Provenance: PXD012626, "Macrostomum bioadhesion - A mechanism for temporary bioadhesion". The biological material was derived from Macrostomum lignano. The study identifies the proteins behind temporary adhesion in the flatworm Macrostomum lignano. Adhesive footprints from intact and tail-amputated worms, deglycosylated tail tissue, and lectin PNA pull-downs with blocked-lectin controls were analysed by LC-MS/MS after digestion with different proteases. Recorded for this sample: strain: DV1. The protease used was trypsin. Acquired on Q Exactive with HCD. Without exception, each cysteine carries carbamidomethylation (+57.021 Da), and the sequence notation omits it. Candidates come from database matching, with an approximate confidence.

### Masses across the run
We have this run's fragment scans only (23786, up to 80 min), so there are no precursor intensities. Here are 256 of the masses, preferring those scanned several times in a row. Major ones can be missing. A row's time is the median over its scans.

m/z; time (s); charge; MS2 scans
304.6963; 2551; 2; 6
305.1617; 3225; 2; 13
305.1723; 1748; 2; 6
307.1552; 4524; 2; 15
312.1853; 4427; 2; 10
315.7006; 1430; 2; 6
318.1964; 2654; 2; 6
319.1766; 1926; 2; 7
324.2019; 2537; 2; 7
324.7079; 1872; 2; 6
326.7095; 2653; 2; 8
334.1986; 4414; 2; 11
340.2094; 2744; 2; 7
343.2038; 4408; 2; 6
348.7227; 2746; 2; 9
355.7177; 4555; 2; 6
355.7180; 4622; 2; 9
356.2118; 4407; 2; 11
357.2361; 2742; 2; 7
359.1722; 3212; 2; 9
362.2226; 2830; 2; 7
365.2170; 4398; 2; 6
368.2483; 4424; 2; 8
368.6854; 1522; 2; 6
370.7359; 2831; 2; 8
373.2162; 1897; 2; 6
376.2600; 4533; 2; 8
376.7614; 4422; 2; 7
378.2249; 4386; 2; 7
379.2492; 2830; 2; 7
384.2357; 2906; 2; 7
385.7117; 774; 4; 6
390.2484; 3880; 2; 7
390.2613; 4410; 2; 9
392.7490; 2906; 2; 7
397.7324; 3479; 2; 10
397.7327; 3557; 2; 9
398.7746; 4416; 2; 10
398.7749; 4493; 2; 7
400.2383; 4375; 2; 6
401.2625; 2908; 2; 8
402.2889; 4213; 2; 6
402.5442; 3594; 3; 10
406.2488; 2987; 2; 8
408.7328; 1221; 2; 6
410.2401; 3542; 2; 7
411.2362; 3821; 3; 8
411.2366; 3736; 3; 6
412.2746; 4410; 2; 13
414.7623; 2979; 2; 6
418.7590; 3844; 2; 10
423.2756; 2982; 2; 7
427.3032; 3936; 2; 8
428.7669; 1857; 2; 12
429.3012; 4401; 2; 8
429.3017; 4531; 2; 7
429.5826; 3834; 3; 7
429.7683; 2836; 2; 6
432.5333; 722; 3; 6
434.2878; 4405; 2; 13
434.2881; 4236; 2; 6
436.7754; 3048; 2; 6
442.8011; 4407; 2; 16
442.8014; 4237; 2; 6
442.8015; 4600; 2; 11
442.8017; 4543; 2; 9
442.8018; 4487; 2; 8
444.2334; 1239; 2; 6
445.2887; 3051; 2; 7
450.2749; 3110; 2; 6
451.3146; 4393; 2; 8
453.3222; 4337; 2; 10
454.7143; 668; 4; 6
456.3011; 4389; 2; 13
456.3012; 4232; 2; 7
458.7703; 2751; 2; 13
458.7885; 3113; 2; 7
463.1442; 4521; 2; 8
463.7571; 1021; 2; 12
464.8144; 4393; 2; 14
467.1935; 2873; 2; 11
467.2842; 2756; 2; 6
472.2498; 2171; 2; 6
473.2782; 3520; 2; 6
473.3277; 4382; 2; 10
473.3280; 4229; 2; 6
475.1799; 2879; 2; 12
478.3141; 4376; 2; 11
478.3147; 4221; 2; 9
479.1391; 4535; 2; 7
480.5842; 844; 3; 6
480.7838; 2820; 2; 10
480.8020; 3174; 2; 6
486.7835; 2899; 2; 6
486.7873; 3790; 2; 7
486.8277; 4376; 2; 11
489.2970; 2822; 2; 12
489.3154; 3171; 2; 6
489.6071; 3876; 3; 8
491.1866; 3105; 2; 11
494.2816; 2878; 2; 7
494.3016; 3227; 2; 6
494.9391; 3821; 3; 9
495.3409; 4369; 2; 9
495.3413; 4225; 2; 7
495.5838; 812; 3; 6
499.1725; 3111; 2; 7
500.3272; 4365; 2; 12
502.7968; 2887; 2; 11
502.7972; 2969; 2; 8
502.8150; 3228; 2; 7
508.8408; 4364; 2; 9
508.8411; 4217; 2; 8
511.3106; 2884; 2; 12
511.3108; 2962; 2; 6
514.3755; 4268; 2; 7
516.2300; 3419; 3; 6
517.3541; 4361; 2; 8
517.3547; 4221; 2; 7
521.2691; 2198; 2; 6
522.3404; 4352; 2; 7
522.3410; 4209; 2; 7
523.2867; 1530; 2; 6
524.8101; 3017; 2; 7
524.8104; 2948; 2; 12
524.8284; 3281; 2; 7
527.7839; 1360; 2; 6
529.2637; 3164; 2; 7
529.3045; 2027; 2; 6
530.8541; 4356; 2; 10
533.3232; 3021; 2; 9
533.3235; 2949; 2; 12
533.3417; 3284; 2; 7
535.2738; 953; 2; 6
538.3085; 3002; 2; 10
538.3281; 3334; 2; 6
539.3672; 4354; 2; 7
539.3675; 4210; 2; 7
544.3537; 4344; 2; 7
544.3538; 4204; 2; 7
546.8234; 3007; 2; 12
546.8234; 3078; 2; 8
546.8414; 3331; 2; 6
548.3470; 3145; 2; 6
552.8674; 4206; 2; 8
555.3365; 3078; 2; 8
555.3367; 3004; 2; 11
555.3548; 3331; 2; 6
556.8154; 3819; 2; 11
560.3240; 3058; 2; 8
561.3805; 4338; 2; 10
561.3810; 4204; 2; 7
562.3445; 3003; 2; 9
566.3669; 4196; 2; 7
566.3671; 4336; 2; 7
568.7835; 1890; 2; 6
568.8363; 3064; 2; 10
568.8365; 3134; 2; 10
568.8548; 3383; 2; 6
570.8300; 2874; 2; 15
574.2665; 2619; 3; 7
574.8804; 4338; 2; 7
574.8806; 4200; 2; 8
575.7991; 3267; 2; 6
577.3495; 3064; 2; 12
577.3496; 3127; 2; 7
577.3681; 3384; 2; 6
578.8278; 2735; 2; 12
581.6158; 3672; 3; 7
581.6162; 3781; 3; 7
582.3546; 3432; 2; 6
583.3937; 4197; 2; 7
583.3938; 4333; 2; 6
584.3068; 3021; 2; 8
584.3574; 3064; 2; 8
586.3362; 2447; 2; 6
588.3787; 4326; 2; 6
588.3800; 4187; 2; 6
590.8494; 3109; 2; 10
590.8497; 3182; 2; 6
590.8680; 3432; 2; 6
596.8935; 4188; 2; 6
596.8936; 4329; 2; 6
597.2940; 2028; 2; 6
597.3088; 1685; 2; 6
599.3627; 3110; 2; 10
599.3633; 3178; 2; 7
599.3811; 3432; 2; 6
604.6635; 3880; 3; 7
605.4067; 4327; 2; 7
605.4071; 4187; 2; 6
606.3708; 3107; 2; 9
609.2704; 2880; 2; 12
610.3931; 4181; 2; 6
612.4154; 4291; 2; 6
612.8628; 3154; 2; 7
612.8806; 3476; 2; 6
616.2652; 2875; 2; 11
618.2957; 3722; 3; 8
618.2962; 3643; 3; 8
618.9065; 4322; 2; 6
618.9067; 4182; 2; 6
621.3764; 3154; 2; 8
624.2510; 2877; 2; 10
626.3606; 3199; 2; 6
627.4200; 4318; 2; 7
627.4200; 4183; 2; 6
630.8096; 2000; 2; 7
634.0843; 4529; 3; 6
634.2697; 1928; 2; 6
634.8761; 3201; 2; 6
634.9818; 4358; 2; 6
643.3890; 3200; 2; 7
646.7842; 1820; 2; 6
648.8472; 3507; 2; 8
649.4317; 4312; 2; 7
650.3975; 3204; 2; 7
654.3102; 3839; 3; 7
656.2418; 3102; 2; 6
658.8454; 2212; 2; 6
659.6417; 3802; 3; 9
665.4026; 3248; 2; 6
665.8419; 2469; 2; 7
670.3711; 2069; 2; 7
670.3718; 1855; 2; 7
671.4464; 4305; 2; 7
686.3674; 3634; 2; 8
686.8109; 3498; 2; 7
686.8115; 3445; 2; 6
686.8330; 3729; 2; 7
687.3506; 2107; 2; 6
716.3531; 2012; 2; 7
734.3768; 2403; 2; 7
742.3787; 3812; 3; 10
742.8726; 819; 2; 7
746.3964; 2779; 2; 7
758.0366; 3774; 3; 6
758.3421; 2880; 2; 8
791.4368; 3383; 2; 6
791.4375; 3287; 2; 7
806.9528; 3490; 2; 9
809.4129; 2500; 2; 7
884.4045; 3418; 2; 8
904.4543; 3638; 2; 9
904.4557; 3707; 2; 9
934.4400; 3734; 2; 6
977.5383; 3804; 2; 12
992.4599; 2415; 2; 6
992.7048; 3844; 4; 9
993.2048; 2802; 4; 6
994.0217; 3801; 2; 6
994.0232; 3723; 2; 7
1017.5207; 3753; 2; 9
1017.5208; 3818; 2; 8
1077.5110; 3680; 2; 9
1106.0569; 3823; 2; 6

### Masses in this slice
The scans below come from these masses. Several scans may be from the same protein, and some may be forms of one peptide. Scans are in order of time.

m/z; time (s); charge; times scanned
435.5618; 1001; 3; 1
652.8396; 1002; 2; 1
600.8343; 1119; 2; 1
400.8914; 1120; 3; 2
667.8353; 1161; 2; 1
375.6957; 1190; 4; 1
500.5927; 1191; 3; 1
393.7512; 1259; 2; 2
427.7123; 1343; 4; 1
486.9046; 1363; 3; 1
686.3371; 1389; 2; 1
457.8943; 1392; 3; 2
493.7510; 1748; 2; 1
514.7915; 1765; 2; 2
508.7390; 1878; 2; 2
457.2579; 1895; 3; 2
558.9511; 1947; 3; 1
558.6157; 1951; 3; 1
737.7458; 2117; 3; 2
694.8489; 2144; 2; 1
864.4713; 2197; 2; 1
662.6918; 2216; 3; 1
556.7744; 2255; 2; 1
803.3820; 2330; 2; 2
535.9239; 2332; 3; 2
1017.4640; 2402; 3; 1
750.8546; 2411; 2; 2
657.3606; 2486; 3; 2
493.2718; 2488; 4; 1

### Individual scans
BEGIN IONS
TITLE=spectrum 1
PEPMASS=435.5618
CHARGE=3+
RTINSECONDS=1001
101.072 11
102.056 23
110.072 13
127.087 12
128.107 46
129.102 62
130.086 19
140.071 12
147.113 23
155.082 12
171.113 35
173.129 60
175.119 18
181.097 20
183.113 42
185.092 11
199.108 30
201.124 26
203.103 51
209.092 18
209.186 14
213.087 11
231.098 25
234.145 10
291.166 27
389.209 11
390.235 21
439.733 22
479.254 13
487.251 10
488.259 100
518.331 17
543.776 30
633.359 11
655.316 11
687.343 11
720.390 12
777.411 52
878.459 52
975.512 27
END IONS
Matches: {"VTEPTGSDKVGSK": "99%"}
From: Histidine kinase/HSP90-like ATPase domain-containing protein (BOX15_Mlig026879g3, A0A267DA48)
Peaks accounted for: {"102.06": "imm. E", "129.10": "y1-H2O", "130.09": "y1-NH3", "147.11": "y1", "171.11": "int PT-CO", "173.13": "a2", "181.10": "int PT-H2O", "183.11": "b2-H2O", "199.11": "int PT", "201.12": "b2", "203.10": "int TE-CO", "213.09": "int TE-H2O", "231.10": "int TE", "234.15": "y2", "291.17": "y3", "389.21": "y8++", "390.24": "y4", "439.73": "y9++", "479.25": "y10-H2O++", "488.26": "y10++", "518.33": "y5", "543.78": "y11-H2O++", "633.36": "y6", "720.39": "y7", "777.41": "y8", "878.46": "y9", "975.51": "y10"}

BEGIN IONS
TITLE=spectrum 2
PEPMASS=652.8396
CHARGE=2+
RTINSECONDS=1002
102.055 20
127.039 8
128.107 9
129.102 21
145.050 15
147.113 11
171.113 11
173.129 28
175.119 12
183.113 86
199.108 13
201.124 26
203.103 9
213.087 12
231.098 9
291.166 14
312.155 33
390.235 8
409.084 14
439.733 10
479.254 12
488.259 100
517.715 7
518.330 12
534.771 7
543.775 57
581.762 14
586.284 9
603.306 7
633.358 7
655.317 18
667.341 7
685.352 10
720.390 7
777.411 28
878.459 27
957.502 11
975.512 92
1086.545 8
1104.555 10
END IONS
The same neutral mass as scan 1, in a different charge state and at about the same time. The peaks in common include scan 1's y5, y6, y7, y8, y9, y9++, y10 and y10++.
Matches: {"VTEPTGSDKVGSK": "99%"}
From: Histidine kinase/HSP90-like ATPase domain-containing protein (BOX15_Mlig026879g3, A0A267DA48)
Peaks accounted for: {"102.06": "imm. E", "129.10": "y1-H2O", "147.11": "y1", "171.11": "int PT-CO", "173.13": "a2", "183.11": "b2-H2O", "199.11": "int PT", "201.12": "b2", "203.10": "int TE-CO", "213.09": "int TE-H2O", "231.10": "int TE", "291.17": "y3", "312.16": "b3-H2O", "390.24": "y4", "439.73": "y9++", "479.25": "y10-H2O++", "488.26": "y10++", "518.33": "y5", "543.78": "y11-H2O++", "586.28": "int PTGSDK", "603.31": "y12++", "633.36": "y6", "720.39": "y7", "777.41": "y8", "878.46": "y9", "957.50": "y10-H2O", "975.51": "y10", "1086.55": "y11-H2O", "1104.56": "y11"}

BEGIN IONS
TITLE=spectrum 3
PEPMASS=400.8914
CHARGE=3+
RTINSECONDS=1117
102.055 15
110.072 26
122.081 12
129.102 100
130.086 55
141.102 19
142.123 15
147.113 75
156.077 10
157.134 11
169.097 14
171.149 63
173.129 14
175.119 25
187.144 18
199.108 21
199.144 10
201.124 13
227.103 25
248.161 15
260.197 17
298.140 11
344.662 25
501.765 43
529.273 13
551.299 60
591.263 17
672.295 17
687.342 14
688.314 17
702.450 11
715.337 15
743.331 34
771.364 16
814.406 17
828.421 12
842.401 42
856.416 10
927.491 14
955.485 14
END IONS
Matches: {"VVEREEQAIK": "90%"}
From: Histidine kinase/HSP90-like ATPase domain-containing protein (BOX15_Mlig026879g3, A0A267DA48)
Peaks accounted for: {"102.06": "imm. E", "129.10": "y1-H2O", "130.09": "y1-NH3", "147.11": "y1", "171.15": "a2", "199.14": "b2", "260.20": "y2", "501.77": "y8++", "551.30": "y9++"}

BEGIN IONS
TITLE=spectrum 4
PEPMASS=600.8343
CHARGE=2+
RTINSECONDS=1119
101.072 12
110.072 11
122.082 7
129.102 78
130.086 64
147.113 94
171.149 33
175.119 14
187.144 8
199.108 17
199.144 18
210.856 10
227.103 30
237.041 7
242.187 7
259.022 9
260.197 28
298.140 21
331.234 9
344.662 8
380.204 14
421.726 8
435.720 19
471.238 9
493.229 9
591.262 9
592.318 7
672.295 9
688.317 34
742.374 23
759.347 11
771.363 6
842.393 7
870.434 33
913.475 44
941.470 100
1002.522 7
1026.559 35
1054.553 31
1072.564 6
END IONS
Same neutral mass as scan 3, at another charge and at about the same time. Recurring here: scan 3's b2, y1 and y2.
Matches: {"VVEREEQAIK": "99%"}
From: Histidine kinase/HSP90-like ATPase domain-containing protein (BOX15_Mlig026879g3, A0A267DA48)
Peaks accounted for: {"101.07": "imm. Q", "129.10": "y1-H2O", "130.09": "y1-NH3", "147.11": "y1", "171.15": "a2", "199.14": "b2", "242.19": "y2-H2O", "260.20": "y2", "331.23": "y3", "435.72": "b7++", "471.24": "b8++", "592.32": "precursor-NH3++", "742.37": "b6", "870.43": "b7", "913.48": "a8", "941.47": "b8", "1002.52": "y8", "1026.56": "a9", "1054.55": "b9"}

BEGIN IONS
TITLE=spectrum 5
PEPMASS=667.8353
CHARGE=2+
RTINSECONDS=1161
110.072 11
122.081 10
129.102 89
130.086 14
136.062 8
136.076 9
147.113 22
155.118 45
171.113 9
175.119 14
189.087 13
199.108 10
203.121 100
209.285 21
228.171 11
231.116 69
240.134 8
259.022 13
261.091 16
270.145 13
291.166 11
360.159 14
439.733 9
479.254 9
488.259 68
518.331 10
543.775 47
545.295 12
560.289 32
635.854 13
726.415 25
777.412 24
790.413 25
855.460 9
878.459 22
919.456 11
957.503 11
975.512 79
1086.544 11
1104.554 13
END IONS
Matches: {"VMEPTGSDKVGSK": "99%"}
From: a variant or close relative of Histidine kinase/HSP90-like ATPase domain-containing protein (BOX15_Mlig026879g3, A0A267DA48)
Peaks accounted for: {"129.10": "y1-H2O", "130.09": "y1-NH3", "147.11": "y1", "171.11": "int PT-CO", "199.11": "int PT", "203.12": "a2", "228.17": "int KV", "231.12": "b2", "261.09": "int ME", "291.17": "y3", "360.16": "b3", "439.73": "y9++", "479.25": "y10-H2O++", "488.26": "y10++", "518.33": "y5", "543.78": "y11-H2O++", "777.41": "y8", "878.46": "y9", "957.50": "y10-H2O", "975.51": "y10", "1086.54": "y11-H2O", "1104.55": "y11"}

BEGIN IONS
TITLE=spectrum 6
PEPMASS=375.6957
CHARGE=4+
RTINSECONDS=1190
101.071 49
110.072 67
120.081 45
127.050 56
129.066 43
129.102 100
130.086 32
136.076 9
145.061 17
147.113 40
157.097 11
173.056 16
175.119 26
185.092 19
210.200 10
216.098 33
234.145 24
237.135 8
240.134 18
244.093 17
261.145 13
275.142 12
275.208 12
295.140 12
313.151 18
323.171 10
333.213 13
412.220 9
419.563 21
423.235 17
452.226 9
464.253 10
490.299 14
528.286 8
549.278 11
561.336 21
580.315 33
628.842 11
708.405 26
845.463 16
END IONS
Matches: {"AGDPSQVHFASQKK": "99%"}
From: a variant or close relative of Histidine kinase/HSP90-like ATPase domain-containing protein (BOX15_Mlig026879g3, A0A267DA48)
Peaks accounted for: {"101.07": "a2", "110.07": "imm. H", "120.08": "imm. F", "129.07": "b2", "129.10": "y1-H2O", "130.09": "y1-NH3", "145.06": "int GD-CO", "147.11": "y1", "157.10": "int PS-CO", "173.06": "int GD", "185.09": "int PS", "216.10": "a3", "237.14": "int VH", "244.09": "b3", "275.21": "y2", "295.14": "int PSQ-H2O", "313.15": "int PSQ", "412.22": "int PSQV", "419.56": "y11+++", "423.24": "y7++", "452.23": "int SQVH", "464.25": "y8-NH3++", "490.30": "y4", "528.29": "y9-NH3++", "549.28": "int PSQVH", "561.34": "y5", "580.32": "y10++", "628.84": "y11++", "708.41": "y6", "845.46": "y7"}

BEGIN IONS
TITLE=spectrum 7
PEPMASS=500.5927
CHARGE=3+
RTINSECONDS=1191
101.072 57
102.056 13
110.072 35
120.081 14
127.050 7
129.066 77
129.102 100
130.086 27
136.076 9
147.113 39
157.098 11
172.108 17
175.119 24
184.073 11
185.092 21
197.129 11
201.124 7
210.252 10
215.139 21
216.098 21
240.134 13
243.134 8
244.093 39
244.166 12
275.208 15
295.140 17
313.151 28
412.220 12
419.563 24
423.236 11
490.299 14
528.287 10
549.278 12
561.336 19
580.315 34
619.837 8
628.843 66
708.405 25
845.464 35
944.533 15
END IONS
Same neutral mass as scan 6, at another charge and at about the same time. The peaks in common include scan 6's y4, y5, y6, y7, y7++, y10++, y11++ and y11+++.
Matches: {"AGDPSQVHFASQKK": "99%"}
From: a variant or close relative of Histidine kinase/HSP90-like ATPase domain-containing protein (BOX15_Mlig026879g3, A0A267DA48)
Peaks accounted for: {"101.07": "a2", "110.07": "imm. H", "120.08": "imm. F", "129.07": "b2", "129.10": "y1-H2O", "130.09": "y1-NH3", "147.11": "y1", "157.10": "int PS-CO", "185.09": "int PS", "216.10": "a3", "244.09": "b3", "275.21": "y2", "295.14": "int PSQ-H2O", "313.15": "int PSQ", "412.22": "int PSQV", "419.56": "y11+++", "423.24": "y7++", "490.30": "y4", "528.29": "y9-NH3++", "549.28": "int PSQVH", "561.34": "y5", "580.32": "y10++", "619.84": "y11-H2O++", "628.84": "y11++", "708.41": "y6", "845.46": "y7", "944.53": "y8"}

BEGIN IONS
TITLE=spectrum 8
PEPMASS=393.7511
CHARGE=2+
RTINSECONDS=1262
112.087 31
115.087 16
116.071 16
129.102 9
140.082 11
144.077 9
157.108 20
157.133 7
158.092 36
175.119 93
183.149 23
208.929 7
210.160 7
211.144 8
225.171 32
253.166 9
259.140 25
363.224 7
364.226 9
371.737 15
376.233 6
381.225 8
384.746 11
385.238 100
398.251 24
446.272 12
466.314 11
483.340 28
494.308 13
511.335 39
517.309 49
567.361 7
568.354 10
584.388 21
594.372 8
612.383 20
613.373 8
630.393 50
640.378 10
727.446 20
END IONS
Matches: {"RLALGTR": "35%", "RAAVLTR": "30%", "RIAGTLR": "15%", "RIAGLTR": "10%"}
From: N1221 domain-containing protein (A0A1I8F2A5), if the peptide is right
Fragments explained for the leading candidate: {"112.09": "imm. R-NH3", "157.11": "y1-H2O", "158.09": "y1-NH3", "175.12": "y1", "253.17": "b2-NH3", "259.14": "y2-NH3", "384.75": "precursor-H2O++", "385.24": "precursor-NH3++", "446.27": "y4", "483.34": "a5", "494.31": "b5-NH3", "511.34": "b5", "517.31": "y5", "584.39": "a6", "594.37": "b6-H2O", "612.38": "b6", "630.39": "y6"}

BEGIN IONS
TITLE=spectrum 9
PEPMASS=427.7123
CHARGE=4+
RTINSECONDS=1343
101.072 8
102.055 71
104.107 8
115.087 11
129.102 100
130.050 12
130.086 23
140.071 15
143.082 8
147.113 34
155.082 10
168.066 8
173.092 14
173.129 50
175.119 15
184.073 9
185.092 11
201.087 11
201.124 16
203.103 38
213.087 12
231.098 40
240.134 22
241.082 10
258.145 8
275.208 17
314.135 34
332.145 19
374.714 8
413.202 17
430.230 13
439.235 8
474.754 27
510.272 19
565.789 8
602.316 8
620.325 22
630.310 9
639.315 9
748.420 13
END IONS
Matches: {"TETVEEAAEKSEEKK": "99%"}
From: Histidine kinase/HSP90-like ATPase domain-containing protein (BOX15_Mlig026879g3, A0A267DA48)
Peaks accounted for: {"102.06": "imm. E", "115.09": "int AA-CO", "129.10": "y1-H2O", "130.09": "y1-NH3", "143.08": "int AA", "147.11": "y1", "173.09": "int EA-CO", "173.13": "int TV-CO", "201.09": "int EA", "201.12": "int TV", "203.10": "a2", "213.09": "b2-H2O", "231.10": "b2", "258.15": "y4-H2O++", "275.21": "y2", "314.14": "b3-H2O", "332.15": "b3", "374.71": "y6++", "413.20": "b4-H2O", "430.23": "y7-H2O++", "439.24": "y7++", "474.75": "y8++", "510.27": "y9++", "565.79": "y10-H2O++", "602.32": "y5-H2O", "620.33": "y5", "630.31": "y11-H2O++", "639.32": "y11++", "748.42": "y6"}

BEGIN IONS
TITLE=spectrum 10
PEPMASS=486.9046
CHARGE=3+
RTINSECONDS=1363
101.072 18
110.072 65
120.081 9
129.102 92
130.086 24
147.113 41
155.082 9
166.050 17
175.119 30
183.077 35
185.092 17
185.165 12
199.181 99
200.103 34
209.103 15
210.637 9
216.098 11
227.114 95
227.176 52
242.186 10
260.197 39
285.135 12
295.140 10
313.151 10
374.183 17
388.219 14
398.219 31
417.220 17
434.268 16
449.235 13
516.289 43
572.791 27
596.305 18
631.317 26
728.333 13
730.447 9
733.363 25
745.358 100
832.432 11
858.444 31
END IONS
Matches: {"AQDPSQVHFSSQK": "99%"}
From: a variant or close relative of Histidine kinase/HSP90-like ATPase domain-containing protein (BOX15_Mlig026879g3, A0A267DA48)
Peaks accounted for: {"101.07": "imm. Q", "110.07": "imm. H", "120.08": "imm. F", "129.10": "y1-H2O", "130.09": "y1-NH3", "147.11": "y1", "183.08": "b2-NH3", "200.10": "b2", "295.14": "int PSQ-H2O", "313.15": "int PSQ", "449.24": "y4", "572.79": "y10++", "596.31": "y5", "733.36": "y6", "832.43": "y7"}

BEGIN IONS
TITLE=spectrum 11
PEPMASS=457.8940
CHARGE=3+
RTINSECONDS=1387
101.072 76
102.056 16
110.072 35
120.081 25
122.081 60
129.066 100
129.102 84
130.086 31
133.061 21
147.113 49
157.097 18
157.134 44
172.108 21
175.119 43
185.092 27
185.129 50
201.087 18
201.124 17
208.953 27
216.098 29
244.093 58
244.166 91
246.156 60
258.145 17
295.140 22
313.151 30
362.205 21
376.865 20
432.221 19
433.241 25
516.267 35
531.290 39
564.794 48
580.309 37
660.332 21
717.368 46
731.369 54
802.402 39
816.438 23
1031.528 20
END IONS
Relative to scan 6, the neutral mass is about 128.09 Da lighter. The peaks in common include that scan's b2, b3 and y1. Moved by the same mass, divided by the ion's charge: that scan's y4 to 362.21 (y3 here), y5 to 433.24 (y4 here), y6 to 580.31 (y5 here), y7 to 717.37 (y6 here), y10++ to 516.27 (y9++ here).
Matches: {"AGDPSQVHFASQK": "99%"}
From: a variant or close relative of Histidine kinase/HSP90-like ATPase domain-containing protein (BOX15_Mlig026879g3, A0A267DA48)
Peaks accounted for: {"101.07": "a2", "110.07": "imm. H", "120.08": "imm. F", "129.07": "b2", "129.10": "y1-H2O", "130.09": "y1-NH3", "147.11": "y1", "157.10": "int PS-CO", "185.09": "int PS", "216.10": "a3", "244.09": "b3", "258.15": "y2-NH3", "295.14": "int PSQ-H2O", "313.15": "int PSQ", "362.21": "y3", "376.87": "y10+++", "433.24": "y4", "516.27": "y9++", "564.79": "y10++", "580.31": "y5", "717.37": "y6", "816.44": "y7", "1031.53": "y9"}

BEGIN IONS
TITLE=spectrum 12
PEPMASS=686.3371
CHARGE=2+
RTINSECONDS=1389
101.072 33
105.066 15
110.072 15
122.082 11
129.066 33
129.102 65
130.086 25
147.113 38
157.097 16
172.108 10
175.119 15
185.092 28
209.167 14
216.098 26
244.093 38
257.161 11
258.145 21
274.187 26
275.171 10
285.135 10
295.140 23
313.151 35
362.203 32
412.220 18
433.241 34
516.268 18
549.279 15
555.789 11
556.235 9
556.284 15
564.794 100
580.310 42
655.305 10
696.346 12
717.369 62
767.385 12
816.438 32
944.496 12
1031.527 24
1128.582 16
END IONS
Same neutral mass as scan 11, at another charge and at about the same time. Shared peaks include that scan's y3, y4, y5, y6, y7, y9, y9++ and y10++.
Matches: {"AGDPSQVHFASQK": "99%"}
From: a variant or close relative of Histidine kinase/HSP90-like ATPase domain-containing protein (BOX15_Mlig026879g3, A0A267DA48)
Peaks accounted for: {"101.07": "a2", "110.07": "imm. H", "129.07": "b2", "129.10": "y1-H2O", "130.09": "y1-NH3", "147.11": "y1", "157.10": "int PS-CO", "185.09": "int PS", "216.10": "a3", "244.09": "b3", "257.16": "y2-H2O", "258.15": "y2-NH3", "275.17": "y2", "285.14": "int HF", "295.14": "int PSQ-H2O", "313.15": "int PSQ", "362.20": "y3", "412.22": "int PSQV", "433.24": "y4", "516.27": "y9++", "549.28": "int PSQVH", "555.79": "y10-H2O++", "556.24": "b6", "556.28": "y10-NH3++", "564.79": "y10++", "580.31": "y5", "655.31": "b7", "696.35": "int PSQVHF", "717.37": "y6", "816.44": "y7", "944.50": "y8", "1031.53": "y9", "1128.58": "y10"}

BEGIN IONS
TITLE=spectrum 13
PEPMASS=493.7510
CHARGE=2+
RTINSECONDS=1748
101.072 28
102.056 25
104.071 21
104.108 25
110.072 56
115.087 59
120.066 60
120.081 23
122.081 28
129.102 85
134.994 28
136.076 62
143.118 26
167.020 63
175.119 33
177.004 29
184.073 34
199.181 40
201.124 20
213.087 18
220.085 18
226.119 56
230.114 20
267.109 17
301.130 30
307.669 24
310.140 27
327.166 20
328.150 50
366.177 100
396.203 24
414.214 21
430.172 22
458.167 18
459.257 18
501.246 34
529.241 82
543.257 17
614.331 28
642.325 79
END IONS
Matches: {"VEHYLPQT": "98%"}
From: Sperm-associated antigen 6 (BOX15_Mlig008678g1, A0A267DQ56)
Peaks accounted for: {"101.07": "imm. Q", "102.06": "y1-H2O", "110.07": "imm. H", "120.07": "y1", "136.08": "imm. Y", "201.12": "a2", "230.11": "y2-H2O", "327.17": "y3-H2O", "328.15": "y3-NH3", "366.18": "b3", "414.21": "int HYL", "430.17": "int EHY", "501.25": "a4", "529.24": "b4", "543.26": "int EHYL", "614.33": "a5", "642.33": "b5"}

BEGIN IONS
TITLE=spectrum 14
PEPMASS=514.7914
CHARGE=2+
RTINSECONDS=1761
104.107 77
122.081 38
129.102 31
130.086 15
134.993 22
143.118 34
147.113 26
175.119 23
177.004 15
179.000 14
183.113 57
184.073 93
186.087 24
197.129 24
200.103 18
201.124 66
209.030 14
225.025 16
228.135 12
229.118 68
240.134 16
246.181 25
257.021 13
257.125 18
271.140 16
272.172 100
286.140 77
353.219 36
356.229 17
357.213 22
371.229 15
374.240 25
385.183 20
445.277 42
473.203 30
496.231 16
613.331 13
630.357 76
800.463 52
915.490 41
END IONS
Matches: {"LDGLNAAQVK": "99%"}
From: Histidine kinase/HSP90-like ATPase domain-containing protein (BOX15_Mlig026879g3, A0A267DA48)
Peaks accounted for: {"129.10": "y1-H2O", "130.09": "y1-NH3", "147.11": "y1", "186.09": "int NA", "200.10": "int AQ", "201.12": "a2", "228.14": "int LN", "229.12": "b2", "246.18": "y2", "257.13": "int NAA", "271.14": "int AAQ", "286.14": "b3", "356.23": "y3-H2O", "357.21": "y3-NH3", "374.24": "y3", "385.18": "int NAAQ", "445.28": "y4", "613.33": "y6-NH3", "630.36": "y6", "800.46": "y8", "915.49": "y9"}

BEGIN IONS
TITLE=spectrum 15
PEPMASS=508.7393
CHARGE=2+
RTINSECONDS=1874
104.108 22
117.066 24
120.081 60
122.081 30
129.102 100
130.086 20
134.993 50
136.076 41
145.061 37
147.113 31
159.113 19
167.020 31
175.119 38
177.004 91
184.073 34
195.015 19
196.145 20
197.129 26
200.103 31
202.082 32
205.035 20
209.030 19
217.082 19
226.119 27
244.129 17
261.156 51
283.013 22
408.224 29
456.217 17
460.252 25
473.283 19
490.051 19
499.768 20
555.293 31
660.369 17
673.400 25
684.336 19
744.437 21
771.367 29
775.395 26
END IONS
Matches: {"SGTSEFFNK": "99%"}
From: Histidine kinase/HSP90-like ATPase domain-containing protein (BOX15_Mlig026879g3, A0A267DA48)
Peaks accounted for: {"117.07": "a2", "120.08": "imm. F", "129.10": "y1-H2O", "130.09": "y1-NH3", "145.06": "b2", "147.11": "y1", "244.13": "y2-NH3", "261.16": "y2", "408.22": "y3", "456.22": "y8-H2O++", "555.29": "y4", "684.34": "y5", "771.37": "y6"}
Another precursor seems to contribute: SGGAASILGAGR/2 at m/z 508.78, with y1 175.12, b3 202.08, y5 473.28, y7 673.40, y8 744.44

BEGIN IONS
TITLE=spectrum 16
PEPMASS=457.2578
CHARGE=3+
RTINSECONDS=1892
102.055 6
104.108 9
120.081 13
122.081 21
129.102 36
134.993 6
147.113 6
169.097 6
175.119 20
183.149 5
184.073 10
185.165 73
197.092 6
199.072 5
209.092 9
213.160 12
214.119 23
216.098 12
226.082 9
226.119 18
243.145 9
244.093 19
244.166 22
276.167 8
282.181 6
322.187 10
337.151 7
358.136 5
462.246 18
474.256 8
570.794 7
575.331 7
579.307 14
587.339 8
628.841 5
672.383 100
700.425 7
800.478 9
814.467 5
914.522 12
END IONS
Matches: {"LVNENKPIWTR": "99%"}
From: Histidine kinase/HSP90-like ATPase domain-containing protein (BOX15_Mlig026879g3, A0A267DA48)
Peaks accounted for: {"102.06": "imm. E", "175.12": "y1", "185.17": "a2", "213.16": "b2", "214.12": "int VN", "216.10": "int NE-CO", "226.08": "int NE-H2O", "243.15": "int NK", "244.09": "int NE", "276.17": "y2", "358.14": "int NEN", "462.25": "y3", "570.79": "y9-NH3++", "575.33": "y4", "579.31": "y9++", "628.84": "y10++", "672.38": "y5", "800.48": "y6", "914.52": "y7"}

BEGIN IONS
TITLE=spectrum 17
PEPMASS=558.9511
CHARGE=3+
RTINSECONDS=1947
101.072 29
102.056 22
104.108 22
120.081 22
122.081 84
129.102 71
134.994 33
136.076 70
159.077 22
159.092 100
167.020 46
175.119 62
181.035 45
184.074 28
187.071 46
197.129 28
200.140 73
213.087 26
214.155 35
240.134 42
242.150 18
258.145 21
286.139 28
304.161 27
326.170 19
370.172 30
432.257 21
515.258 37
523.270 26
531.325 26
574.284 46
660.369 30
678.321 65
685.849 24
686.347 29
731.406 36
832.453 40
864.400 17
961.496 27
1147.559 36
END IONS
Matches: {"DGIQIGEETAEVKER selected as M+1": "99%"}
From: a variant or close relative of Histidine kinase/HSP90-like ATPase domain-containing protein (BOX15_Mlig026879g3, A0A267DA48)
Peaks accounted for: {"101.07": "imm. Q", "102.06": "imm. E", "175.12": "y1", "258.15": "a3", "286.14": "b3", "304.16": "y2", "432.26": "y3", "531.33": "y4", "574.28": "y10++", "660.37": "y5", "685.85": "b13++", "686.35": "y12-NH3++", "731.41": "y6", "832.45": "y7", "961.50": "y8", "1147.56": "y10"}

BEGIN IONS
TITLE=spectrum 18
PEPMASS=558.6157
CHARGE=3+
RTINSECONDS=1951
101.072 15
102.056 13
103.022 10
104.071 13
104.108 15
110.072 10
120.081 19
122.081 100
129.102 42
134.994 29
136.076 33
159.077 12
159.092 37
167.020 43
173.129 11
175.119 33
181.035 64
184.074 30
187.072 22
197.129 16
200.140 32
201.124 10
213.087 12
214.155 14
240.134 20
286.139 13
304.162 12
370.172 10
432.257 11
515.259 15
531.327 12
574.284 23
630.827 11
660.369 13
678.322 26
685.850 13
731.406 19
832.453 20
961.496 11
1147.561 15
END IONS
Matches: {"DGIQIGEETAEVKER": "99%"}
From: a variant or close relative of Histidine kinase/HSP90-like ATPase domain-containing protein (BOX15_Mlig026879g3, A0A267DA48)
Peaks accounted for: {"101.07": "imm. Q", "102.06": "imm. E", "175.12": "y1", "286.14": "b3", "304.16": "y2", "432.26": "y3", "531.33": "y4", "574.28": "y10++", "630.83": "y11++", "660.37": "y5", "685.85": "b13++", "731.41": "y6", "832.45": "y7", "961.50": "y8", "1147.56": "y10"}

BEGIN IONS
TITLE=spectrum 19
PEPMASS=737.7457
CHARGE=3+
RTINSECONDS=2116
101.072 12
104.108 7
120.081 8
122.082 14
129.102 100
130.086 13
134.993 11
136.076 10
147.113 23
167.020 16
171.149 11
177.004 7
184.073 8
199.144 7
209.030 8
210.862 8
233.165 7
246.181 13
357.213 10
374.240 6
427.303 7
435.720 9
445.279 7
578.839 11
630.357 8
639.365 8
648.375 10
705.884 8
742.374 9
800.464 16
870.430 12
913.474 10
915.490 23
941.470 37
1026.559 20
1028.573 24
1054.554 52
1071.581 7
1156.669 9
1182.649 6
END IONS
Matches: {"VVEREEQAIKLDGLNAAQVK selected as M+1": "99%"}
From: Histidine kinase/HSP90-like ATPase domain-containing protein (BOX15_Mlig026879g3, A0A267DA48)
Peaks accounted for: {"101.07": "imm. Q", "129.10": "y1-H2O", "130.09": "y1-NH3", "147.11": "y1", "171.15": "a2", "199.14": "b2", "246.18": "y2", "357.21": "y3-NH3", "374.24": "y3", "435.72": "b7++", "445.28": "y4", "578.84": "y11++", "630.36": "y6", "639.37": "b11-H2O++", "648.38": "b11++", "705.88": "b12++", "742.37": "b6", "800.46": "y8", "870.43": "b7", "913.47": "a8", "915.49": "y9", "941.47": "b8", "1026.56": "a9", "1028.57": "y10", "1054.55": "b9", "1156.67": "y11", "1182.65": "b10"}

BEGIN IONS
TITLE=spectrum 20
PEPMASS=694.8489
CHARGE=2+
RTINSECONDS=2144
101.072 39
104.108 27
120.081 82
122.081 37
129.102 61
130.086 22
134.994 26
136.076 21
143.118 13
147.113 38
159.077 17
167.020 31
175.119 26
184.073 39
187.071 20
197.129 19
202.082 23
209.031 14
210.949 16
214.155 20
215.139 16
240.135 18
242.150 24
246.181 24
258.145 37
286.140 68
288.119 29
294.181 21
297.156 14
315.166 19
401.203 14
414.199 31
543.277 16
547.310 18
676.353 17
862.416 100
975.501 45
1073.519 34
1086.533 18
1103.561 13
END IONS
Against scan 18, the neutral mass is about 285.14 Da lighter. Recurring here: scan 18's b3. Moved by the same mass: that scan's y3 to 147.11 (y1 here), y4 to 246.18 (y2 here), y7 to 547.31 (y5 here), y8 to 676.35 (y6 here), y10 to 862.42 (y8 here).
Matches: {"DGIQIGEETAEVK": "99%"}
From: a variant or close relative of Histidine kinase/HSP90-like ATPase domain-containing protein (BOX15_Mlig026879g3, A0A267DA48)
Peaks accounted for: {"101.07": "imm. Q", "129.10": "y1-H2O", "130.09": "y1-NH3", "147.11": "y1", "246.18": "y2", "258.15": "a3", "286.14": "b3", "401.20": "int TAEV", "414.20": "b4", "543.28": "y10-H2O++", "547.31": "y5", "676.35": "y6", "862.42": "y8", "975.50": "y9", "1086.53": "y10-NH3", "1103.56": "y10"}

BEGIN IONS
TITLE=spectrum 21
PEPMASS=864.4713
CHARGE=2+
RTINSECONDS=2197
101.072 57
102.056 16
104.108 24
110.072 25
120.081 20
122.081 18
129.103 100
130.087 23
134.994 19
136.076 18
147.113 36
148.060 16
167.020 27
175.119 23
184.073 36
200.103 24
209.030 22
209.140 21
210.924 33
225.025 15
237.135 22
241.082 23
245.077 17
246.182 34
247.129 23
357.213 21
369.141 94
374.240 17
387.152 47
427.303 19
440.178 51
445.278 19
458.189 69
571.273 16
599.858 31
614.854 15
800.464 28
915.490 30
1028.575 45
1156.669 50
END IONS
Matches: {"EEQAIKLDGLNAAQVK selected as M+1": "99%"}
From: Histidine kinase/HSP90-like ATPase domain-containing protein (BOX15_Mlig026879g3, A0A267DA48)
Peaks accounted for: {"101.07": "imm. Q", "102.06": "a1", "129.10": "y1-H2O", "130.09": "y1-NH3", "147.11": "y1", "200.10": "int QA", "241.08": "b2-H2O", "246.18": "y2", "357.21": "y3-NH3", "369.14": "b3-H2O", "374.24": "y3", "387.15": "b3", "440.18": "b4-H2O", "445.28": "y4", "458.19": "b4", "571.27": "b5", "800.46": "y8", "915.49": "y9", "1028.58": "y10", "1156.67": "y11"}

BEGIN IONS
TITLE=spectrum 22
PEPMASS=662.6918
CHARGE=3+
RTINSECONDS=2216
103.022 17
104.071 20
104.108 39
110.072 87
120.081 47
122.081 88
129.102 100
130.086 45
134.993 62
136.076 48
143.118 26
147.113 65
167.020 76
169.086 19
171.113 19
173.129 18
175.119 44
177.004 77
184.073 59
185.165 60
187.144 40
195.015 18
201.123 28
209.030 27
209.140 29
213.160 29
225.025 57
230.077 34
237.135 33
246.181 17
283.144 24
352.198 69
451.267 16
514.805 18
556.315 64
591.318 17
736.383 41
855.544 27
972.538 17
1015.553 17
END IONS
Matches: {"TLHVIDTGIGM(ox)TKEDLVK": "60%", "another sequence or form": "40%"}
From: Histidine kinase/HSP90-like ATPase domain-containing protein (BOX15_Mlig026879g3, A0A267DA48), if the peptide is right
Peaks accounted for: {"110.07": "imm. H", "129.10": "y1-H2O", "130.09": "y1-NH3", "147.11": "y1", "187.14": "a2", "246.18": "y2", "352.20": "b3", "451.27": "b4", "591.32": "y16+++", "972.54": "y9-CH4SO"}

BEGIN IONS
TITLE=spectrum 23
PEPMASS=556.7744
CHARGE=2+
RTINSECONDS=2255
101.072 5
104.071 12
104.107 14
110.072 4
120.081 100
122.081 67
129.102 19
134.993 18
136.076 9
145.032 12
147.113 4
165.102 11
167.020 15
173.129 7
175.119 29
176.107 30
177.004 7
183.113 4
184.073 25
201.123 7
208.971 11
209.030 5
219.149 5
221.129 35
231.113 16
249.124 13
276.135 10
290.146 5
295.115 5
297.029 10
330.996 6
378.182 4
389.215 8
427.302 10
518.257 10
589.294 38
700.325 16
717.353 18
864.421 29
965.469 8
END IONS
Matches: {"FTFQAEVDR": "99%"}
From: Histidine kinase/HSP90-like ATPase domain-containing protein (BOX15_Mlig026879g3, A0A267DA48)
Peaks accounted for: {"101.07": "imm. Q", "120.08": "imm. F", "175.12": "y1", "221.13": "a2", "231.11": "b2-H2O", "249.12": "b2", "276.14": "int FQ", "290.15": "y2", "378.18": "b3-H2O", "389.22": "y3", "518.26": "y4", "589.29": "y5", "700.33": "y6-NH3", "717.35": "y6", "864.42": "y7", "965.47": "y8"}

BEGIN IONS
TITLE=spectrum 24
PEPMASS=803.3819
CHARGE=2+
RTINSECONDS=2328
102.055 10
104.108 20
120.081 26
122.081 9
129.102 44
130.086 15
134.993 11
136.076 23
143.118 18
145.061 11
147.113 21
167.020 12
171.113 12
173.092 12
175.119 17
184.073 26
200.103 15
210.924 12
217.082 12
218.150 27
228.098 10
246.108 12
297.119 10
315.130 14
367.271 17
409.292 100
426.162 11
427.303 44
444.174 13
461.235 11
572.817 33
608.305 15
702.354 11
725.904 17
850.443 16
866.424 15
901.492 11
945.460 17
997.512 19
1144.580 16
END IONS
Against scan 15, this peptide measures about 589.29 Da heavier. The peaks in common include scan 15's b2 and y1. Shifted by that mass: scan 15's y2 to 850.44 (y7 here), y3 to 997.51 (y8 here), y4 to 1144.58 (y9 here).
Matches: {"SGTSEFFNKFNEAK": "99%"}
From: Histidine kinase/HSP90-like ATPase domain-containing protein (BOX15_Mlig026879g3, A0A267DA48)
Peaks accounted for: {"102.06": "imm. E", "120.08": "imm. F", "129.10": "y1-H2O", "130.09": "y1-NH3", "145.06": "b2", "147.11": "y1", "218.15": "y2", "228.10": "b3-H2O", "246.11": "b3", "315.13": "b4-H2O", "444.17": "b5-H2O", "461.24": "y4", "608.31": "y5", "850.44": "y7", "997.51": "y8", "1144.58": "y9"}

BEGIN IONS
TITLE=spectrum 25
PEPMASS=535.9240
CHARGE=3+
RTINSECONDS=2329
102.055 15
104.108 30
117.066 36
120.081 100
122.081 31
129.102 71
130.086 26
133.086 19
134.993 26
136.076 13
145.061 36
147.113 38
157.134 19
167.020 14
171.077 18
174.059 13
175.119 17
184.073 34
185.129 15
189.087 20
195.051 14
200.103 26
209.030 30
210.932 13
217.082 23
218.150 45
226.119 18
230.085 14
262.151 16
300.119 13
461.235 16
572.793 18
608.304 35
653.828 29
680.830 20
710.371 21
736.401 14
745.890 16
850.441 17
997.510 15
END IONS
Same neutral mass as scan 24, at another charge and at about the same time. The peaks in common include scan 24's b2, y1, y2, y4, y5, y7 and y8.
Matches: {"SGTSEFFNKFNEAK": "99%"}
From: Histidine kinase/HSP90-like ATPase domain-containing protein (BOX15_Mlig026879g3, A0A267DA48)
Peaks accounted for: {"102.06": "imm. E", "117.07": "a2", "120.08": "imm. F", "129.10": "y1-H2O", "130.09": "y1-NH3", "145.06": "b2", "147.11": "y1", "171.08": "int TS-H2O", "189.09": "int TS", "217.08": "int SE", "218.15": "y2", "461.24": "y4", "572.79": "y9++", "608.30": "y5", "680.83": "y11++", "736.40": "y6", "850.44": "y7", "997.51": "y8"}

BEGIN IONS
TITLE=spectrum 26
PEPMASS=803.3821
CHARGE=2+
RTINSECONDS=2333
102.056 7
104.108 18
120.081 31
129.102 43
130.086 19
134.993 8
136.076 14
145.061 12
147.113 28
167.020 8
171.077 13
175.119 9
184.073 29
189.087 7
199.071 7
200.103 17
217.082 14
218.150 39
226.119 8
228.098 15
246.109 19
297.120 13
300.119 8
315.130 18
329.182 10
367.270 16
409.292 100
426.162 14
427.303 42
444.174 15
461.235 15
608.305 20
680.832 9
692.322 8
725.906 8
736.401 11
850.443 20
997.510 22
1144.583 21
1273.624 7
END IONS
Same precursor as scan 24 and at about the same time. Recurring here: that scan's b3, y1, y2, y4, y5, y7, y8 and y9.
Matches: {"SGTSEFFNKFNEAK": "99%"}
From: Histidine kinase/HSP90-like ATPase domain-containing protein (BOX15_Mlig026879g3, A0A267DA48)
Peaks accounted for: {"102.06": "imm. E", "120.08": "imm. F", "129.10": "y1-H2O", "130.09": "y1-NH3", "145.06": "b2", "147.11": "y1", "171.08": "int TS-H2O", "189.09": "int TS", "199.07": "int SE-H2O", "217.08": "int SE", "218.15": "y2", "228.10": "b3-H2O", "246.11": "b3", "315.13": "b4-H2O", "329.18": "y3-H2O", "444.17": "b5-H2O", "461.24": "y4", "608.31": "y5", "680.83": "y11++", "736.40": "y6", "850.44": "y7", "997.51": "y8", "1144.58": "y9", "1273.62": "y10"}

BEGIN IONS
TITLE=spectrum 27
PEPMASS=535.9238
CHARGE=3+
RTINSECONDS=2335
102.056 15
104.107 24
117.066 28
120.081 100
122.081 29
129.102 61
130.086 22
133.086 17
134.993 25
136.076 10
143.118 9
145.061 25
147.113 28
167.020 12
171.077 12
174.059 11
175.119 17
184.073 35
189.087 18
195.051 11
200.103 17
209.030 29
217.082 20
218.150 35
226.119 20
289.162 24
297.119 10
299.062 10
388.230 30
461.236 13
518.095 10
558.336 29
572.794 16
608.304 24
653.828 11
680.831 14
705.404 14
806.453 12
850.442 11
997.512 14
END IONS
The same neutral mass as scan 26, in a different charge state and at about the same time. Recurring here: scan 26's b2, y1, y2, y4, y5, y7, y8 and y11++.
Matches: {"SGTSEFFNKFNEAK": "99%"}
From: Histidine kinase/HSP90-like ATPase domain-containing protein (BOX15_Mlig026879g3, A0A267DA48)
Peaks accounted for: {"102.06": "imm. E", "117.07": "a2", "120.08": "imm. F", "129.10": "y1-H2O", "130.09": "y1-NH3", "145.06": "b2", "147.11": "y1", "218.15": "y2", "461.24": "y4", "572.79": "y9++", "608.30": "y5", "680.83": "y11++", "850.44": "y7", "997.51": "y8"}

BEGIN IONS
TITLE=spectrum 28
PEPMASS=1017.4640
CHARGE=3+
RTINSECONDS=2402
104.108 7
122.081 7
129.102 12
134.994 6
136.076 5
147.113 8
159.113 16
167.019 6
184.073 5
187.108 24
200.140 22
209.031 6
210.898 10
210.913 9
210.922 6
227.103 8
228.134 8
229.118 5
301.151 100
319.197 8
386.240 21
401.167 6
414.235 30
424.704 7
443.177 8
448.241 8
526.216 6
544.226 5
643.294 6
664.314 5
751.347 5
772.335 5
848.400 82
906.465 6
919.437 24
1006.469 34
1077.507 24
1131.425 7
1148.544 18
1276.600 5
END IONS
Matches: {"SVNIPESETVEEDDLDGAAASAPSTDETAK selected as M+2": "90%"}
From: a variant or close relative of Histidine kinase/HSP90-like ATPase domain-containing protein (BOX15_Mlig026879g3, A0A267DA48)
Peaks accounted for: {"129.10": "y1-H2O", "147.11": "y1", "159.11": "a2", "187.11": "b2", "200.14": "y2-H2O", "227.10": "int PE", "228.13": "int NI", "229.12": "int VE", "301.15": "b3", "319.20": "y3", "386.24": "a4", "401.17": "int DLDG", "414.24": "b4", "424.70": "y8++", "443.18": "int PESE", "448.24": "y4", "544.23": "int PESET", "643.29": "int PESETV", "664.31": "y6", "751.35": "y7", "848.40": "y8", "919.44": "y9", "1006.47": "y10", "1077.51": "y11", "1148.54": "y12", "1276.60": "y14"}

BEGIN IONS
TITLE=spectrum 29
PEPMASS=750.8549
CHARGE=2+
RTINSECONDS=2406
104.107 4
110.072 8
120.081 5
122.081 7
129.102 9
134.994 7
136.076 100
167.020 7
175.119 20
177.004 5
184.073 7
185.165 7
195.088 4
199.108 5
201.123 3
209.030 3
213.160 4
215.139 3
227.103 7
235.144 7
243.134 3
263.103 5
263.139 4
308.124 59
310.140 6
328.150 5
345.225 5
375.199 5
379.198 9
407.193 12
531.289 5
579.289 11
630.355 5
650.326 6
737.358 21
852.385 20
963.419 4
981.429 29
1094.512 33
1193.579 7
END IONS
Matches: {"SGYVLEDSAGFAER": "99%"}
From: a variant or close relative of Histidine kinase/HSP90-like ATPase domain-containing protein (BOX15_Mlig026879g3, A0A267DA48)
Peaks accounted for: {"120.08": "imm. F", "136.08": "imm. Y", "175.12": "y1", "185.17": "int VL-CO", "213.16": "int VL", "215.14": "int LE-CO", "235.14": "int YV-CO", "243.13": "int LE", "263.14": "int YV", "308.12": "b3", "375.20": "y3", "379.20": "a4", "407.19": "b4", "579.29": "y5", "650.33": "y6", "737.36": "y7", "852.39": "y8", "963.42": "y9-H2O", "981.43": "y9", "1094.51": "y10", "1193.58": "y11"}

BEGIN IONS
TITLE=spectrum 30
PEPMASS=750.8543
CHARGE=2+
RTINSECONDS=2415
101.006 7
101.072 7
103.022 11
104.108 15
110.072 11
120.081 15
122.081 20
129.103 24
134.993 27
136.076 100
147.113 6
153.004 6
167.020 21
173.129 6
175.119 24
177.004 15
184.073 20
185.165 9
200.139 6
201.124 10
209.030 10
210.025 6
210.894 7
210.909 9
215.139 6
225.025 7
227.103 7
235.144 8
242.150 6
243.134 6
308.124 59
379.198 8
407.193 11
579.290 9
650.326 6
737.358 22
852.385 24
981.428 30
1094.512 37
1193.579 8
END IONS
Same precursor as scan 29 and at about the same time. Recurring here: that scan's y1, y5, y6, y7, y8, y9, y10 and y11.
Matches: {"SGYVLEDSAGFAER": "99%"}
From: a variant or close relative of Histidine kinase/HSP90-like ATPase domain-containing protein (BOX15_Mlig026879g3, A0A267DA48)
Peaks accounted for: {"120.08": "imm. F", "136.08": "imm. Y", "175.12": "y1", "215.14": "int LE-CO", "243.13": "int LE", "308.12": "b3", "379.20": "a4", "407.19": "b4", "579.29": "y5", "650.33": "y6", "737.36": "y7", "852.39": "y8", "981.43": "y9", "1094.51": "y10", "1193.58": "y11"}

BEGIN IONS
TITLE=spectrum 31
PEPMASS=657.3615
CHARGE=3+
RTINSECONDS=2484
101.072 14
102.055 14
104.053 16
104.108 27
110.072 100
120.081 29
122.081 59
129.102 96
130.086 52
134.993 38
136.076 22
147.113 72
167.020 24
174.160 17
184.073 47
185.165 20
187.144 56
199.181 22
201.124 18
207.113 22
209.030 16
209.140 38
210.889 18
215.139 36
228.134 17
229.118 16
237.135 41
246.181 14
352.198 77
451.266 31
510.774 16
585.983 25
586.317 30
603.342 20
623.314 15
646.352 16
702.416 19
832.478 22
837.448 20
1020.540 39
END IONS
Matches: {"TLHVIDTGIGMTKEDLVK": "99%"}
From: Histidine kinase/HSP90-like ATPase domain-containing protein (BOX15_Mlig026879g3, A0A267DA48)
Peaks accounted for: {"102.06": "imm. E", "104.05": "imm. M", "110.07": "imm. H", "129.10": "y1-H2O", "130.09": "y1-NH3", "147.11": "y1", "187.14": "a2", "201.12": "int ID-CO", "209.14": "int HV-CO", "215.14": "b2", "228.13": "int GIG", "229.12": "int ID", "237.14": "int HV", "246.18": "y2", "352.20": "b3", "451.27": "b4", "510.77": "y9++", "585.98": "y16+++", "586.32": "y16+++ M+1", "646.35": "y12++", "832.48": "y7", "837.45": "b8", "1020.54": "y9"}

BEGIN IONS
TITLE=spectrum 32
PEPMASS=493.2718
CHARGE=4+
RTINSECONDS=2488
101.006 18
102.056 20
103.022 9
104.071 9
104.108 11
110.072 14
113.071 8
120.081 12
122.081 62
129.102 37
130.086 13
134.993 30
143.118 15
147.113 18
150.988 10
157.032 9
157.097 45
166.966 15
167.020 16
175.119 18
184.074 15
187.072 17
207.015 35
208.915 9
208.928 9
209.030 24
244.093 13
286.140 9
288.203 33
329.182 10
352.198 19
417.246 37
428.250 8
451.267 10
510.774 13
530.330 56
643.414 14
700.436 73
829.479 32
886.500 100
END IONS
The same neutral mass as scan 31, at another charge and at about the same time. Shared peaks include that scan's b3, b4, y1 and y9++.
Matches: {"TLHVIDTGIGMTKEDLVK": "60%", "another sequence or form": "40%"}
From: Histidine kinase/HSP90-like ATPase domain-containing protein (BOX15_Mlig026879g3, A0A267DA48), if the peptide is right
Peaks accounted for: {"102.06": "imm. E", "110.07": "imm. H", "129.10": "y1-H2O", "130.09": "y1-NH3", "147.11": "y1", "352.20": "b3", "451.27": "b4", "510.77": "y9++"}
Another precursor seems to contribute: VGEGLIELR/2 at m/z 493.29, with b2 157.10, y1 175.12, b3 286.14, y2 288.20, y3 417.25, y4 530.33, y5 643.41, y6 700.44, y7 829.48, y8 886.50

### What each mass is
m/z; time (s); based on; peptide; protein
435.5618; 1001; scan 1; VTEPTGSDKVGSK; Histidine kinase/HSP90-like ATPase domain-containing protein (A0A267DA48)
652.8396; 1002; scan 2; VTEPTGSDKVGSK; Histidine kinase/HSP90-like ATPase domain-containing protein (A0A267DA48)
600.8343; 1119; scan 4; VVEREEQAIK; Histidine kinase/HSP90-like ATPase domain-containing protein (A0A267DA48)
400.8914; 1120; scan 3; VVEREEQAIK; Histidine kinase/HSP90-like ATPase domain-containing protein (A0A267DA48)
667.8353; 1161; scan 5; VMEPTGSDKVGSK; a variant or close relative of Histidine kinase/HSP90-like ATPase domain-containing protein (A0A267DA48)
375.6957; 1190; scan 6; AGDPSQVHFASQKK; a variant or close relative of Histidine kinase/HSP90-like ATPase domain-containing protein (A0A267DA48)
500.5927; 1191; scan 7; AGDPSQVHFASQKK; a variant or close relative of Histidine kinase/HSP90-like ATPase domain-containing protein (A0A267DA48)
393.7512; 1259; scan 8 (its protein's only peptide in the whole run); RLALGTR (only a guess); N1221 domain-containing protein (A0A1I8F2A5), if the peptide is right (rests on one peptide)
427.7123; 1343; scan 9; TETVEEAAEKSEEKK; Histidine kinase/HSP90-like ATPase domain-containing protein (A0A267DA48)
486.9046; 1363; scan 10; AQDPSQVHFSSQK; a variant or close relative of Histidine kinase/HSP90-like ATPase domain-containing protein (A0A267DA48)
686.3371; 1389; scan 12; AGDPSQVHFASQK; a variant or close relative of Histidine kinase/HSP90-like ATPase domain-containing protein (A0A267DA48)
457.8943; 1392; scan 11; AGDPSQVHFASQK; a variant or close relative of Histidine kinase/HSP90-like ATPase domain-containing protein (A0A267DA48)
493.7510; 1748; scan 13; VEHYLPQT; Sperm-associated antigen 6 (A0A267DQ56)
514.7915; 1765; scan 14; LDGLNAAQVK; Histidine kinase/HSP90-like ATPase domain-containing protein (A0A267DA48)
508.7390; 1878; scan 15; SGTSEFFNK; Histidine kinase/HSP90-like ATPase domain-containing protein (A0A267DA48)
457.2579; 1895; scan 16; LVNENKPIWTR; Histidine kinase/HSP90-like ATPase domain-containing protein (A0A267DA48)
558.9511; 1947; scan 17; DGIQIGEETAEVKER selected as M+1; a variant or close relative of Histidine kinase/HSP90-like ATPase domain-containing protein (A0A267DA48)
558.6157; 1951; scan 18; DGIQIGEETAEVKER; a variant or close relative of Histidine kinase/HSP90-like ATPase domain-containing protein (A0A267DA48)
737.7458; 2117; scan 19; VVEREEQAIKLDGLNAAQVK selected as M+1; Histidine kinase/HSP90-like ATPase domain-containing protein (A0A267DA48)
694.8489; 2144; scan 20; DGIQIGEETAEVK; a variant or close relative of Histidine kinase/HSP90-like ATPase domain-containing protein (A0A267DA48)
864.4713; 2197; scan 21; EEQAIKLDGLNAAQVK selected as M+1; Histidine kinase/HSP90-like ATPase domain-containing protein (A0A267DA48)
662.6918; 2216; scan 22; TLHVIDTGIGM(ox)TKEDLVK (uncertain); Histidine kinase/HSP90-like ATPase domain-containing protein (A0A267DA48), if the peptide is right
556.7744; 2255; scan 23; FTFQAEVDR; Histidine kinase/HSP90-like ATPase domain-containing protein (A0A267DA48)
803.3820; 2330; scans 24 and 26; SGTSEFFNKFNEAK; Histidine kinase/HSP90-like ATPase domain-containing protein (A0A267DA48)
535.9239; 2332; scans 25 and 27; SGTSEFFNKFNEAK; Histidine kinase/HSP90-like ATPase domain-containing protein (A0A267DA48)
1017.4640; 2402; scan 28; SVNIPESETVEEDDLDGAAASAPSTDETAK selected as M+2; a variant or close relative of Histidine kinase/HSP90-like ATPase domain-containing protein (A0A267DA48)
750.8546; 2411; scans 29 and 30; SGYVLEDSAGFAER; a variant or close relative of Histidine kinase/HSP90-like ATPase domain-containing protein (A0A267DA48)
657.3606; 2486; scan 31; TLHVIDTGIGMTKEDLVK; Histidine kinase/HSP90-like ATPase domain-containing protein (A0A267DA48)
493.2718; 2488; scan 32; TLHVIDTGIGMTKEDLVK (uncertain); Histidine kinase/HSP90-like ATPase domain-containing protein (A0A267DA48), if the peptide is right

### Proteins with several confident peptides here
- Scans 1, 2, 3, 4, 5, 6, 7, 9, 10, 11, 12, 14, 15, 16, 17, 18, 19, 20, 21, 23, 24, 25, 26, 27, 28, 29, 30 and 31: 19 peptides of Histidine kinase/HSP90-like ATPase domain-containing protein (BOX15_Mlig026879g3, A0A267DA48) or of its close relatives. Scans 22 and 32 may belong here too.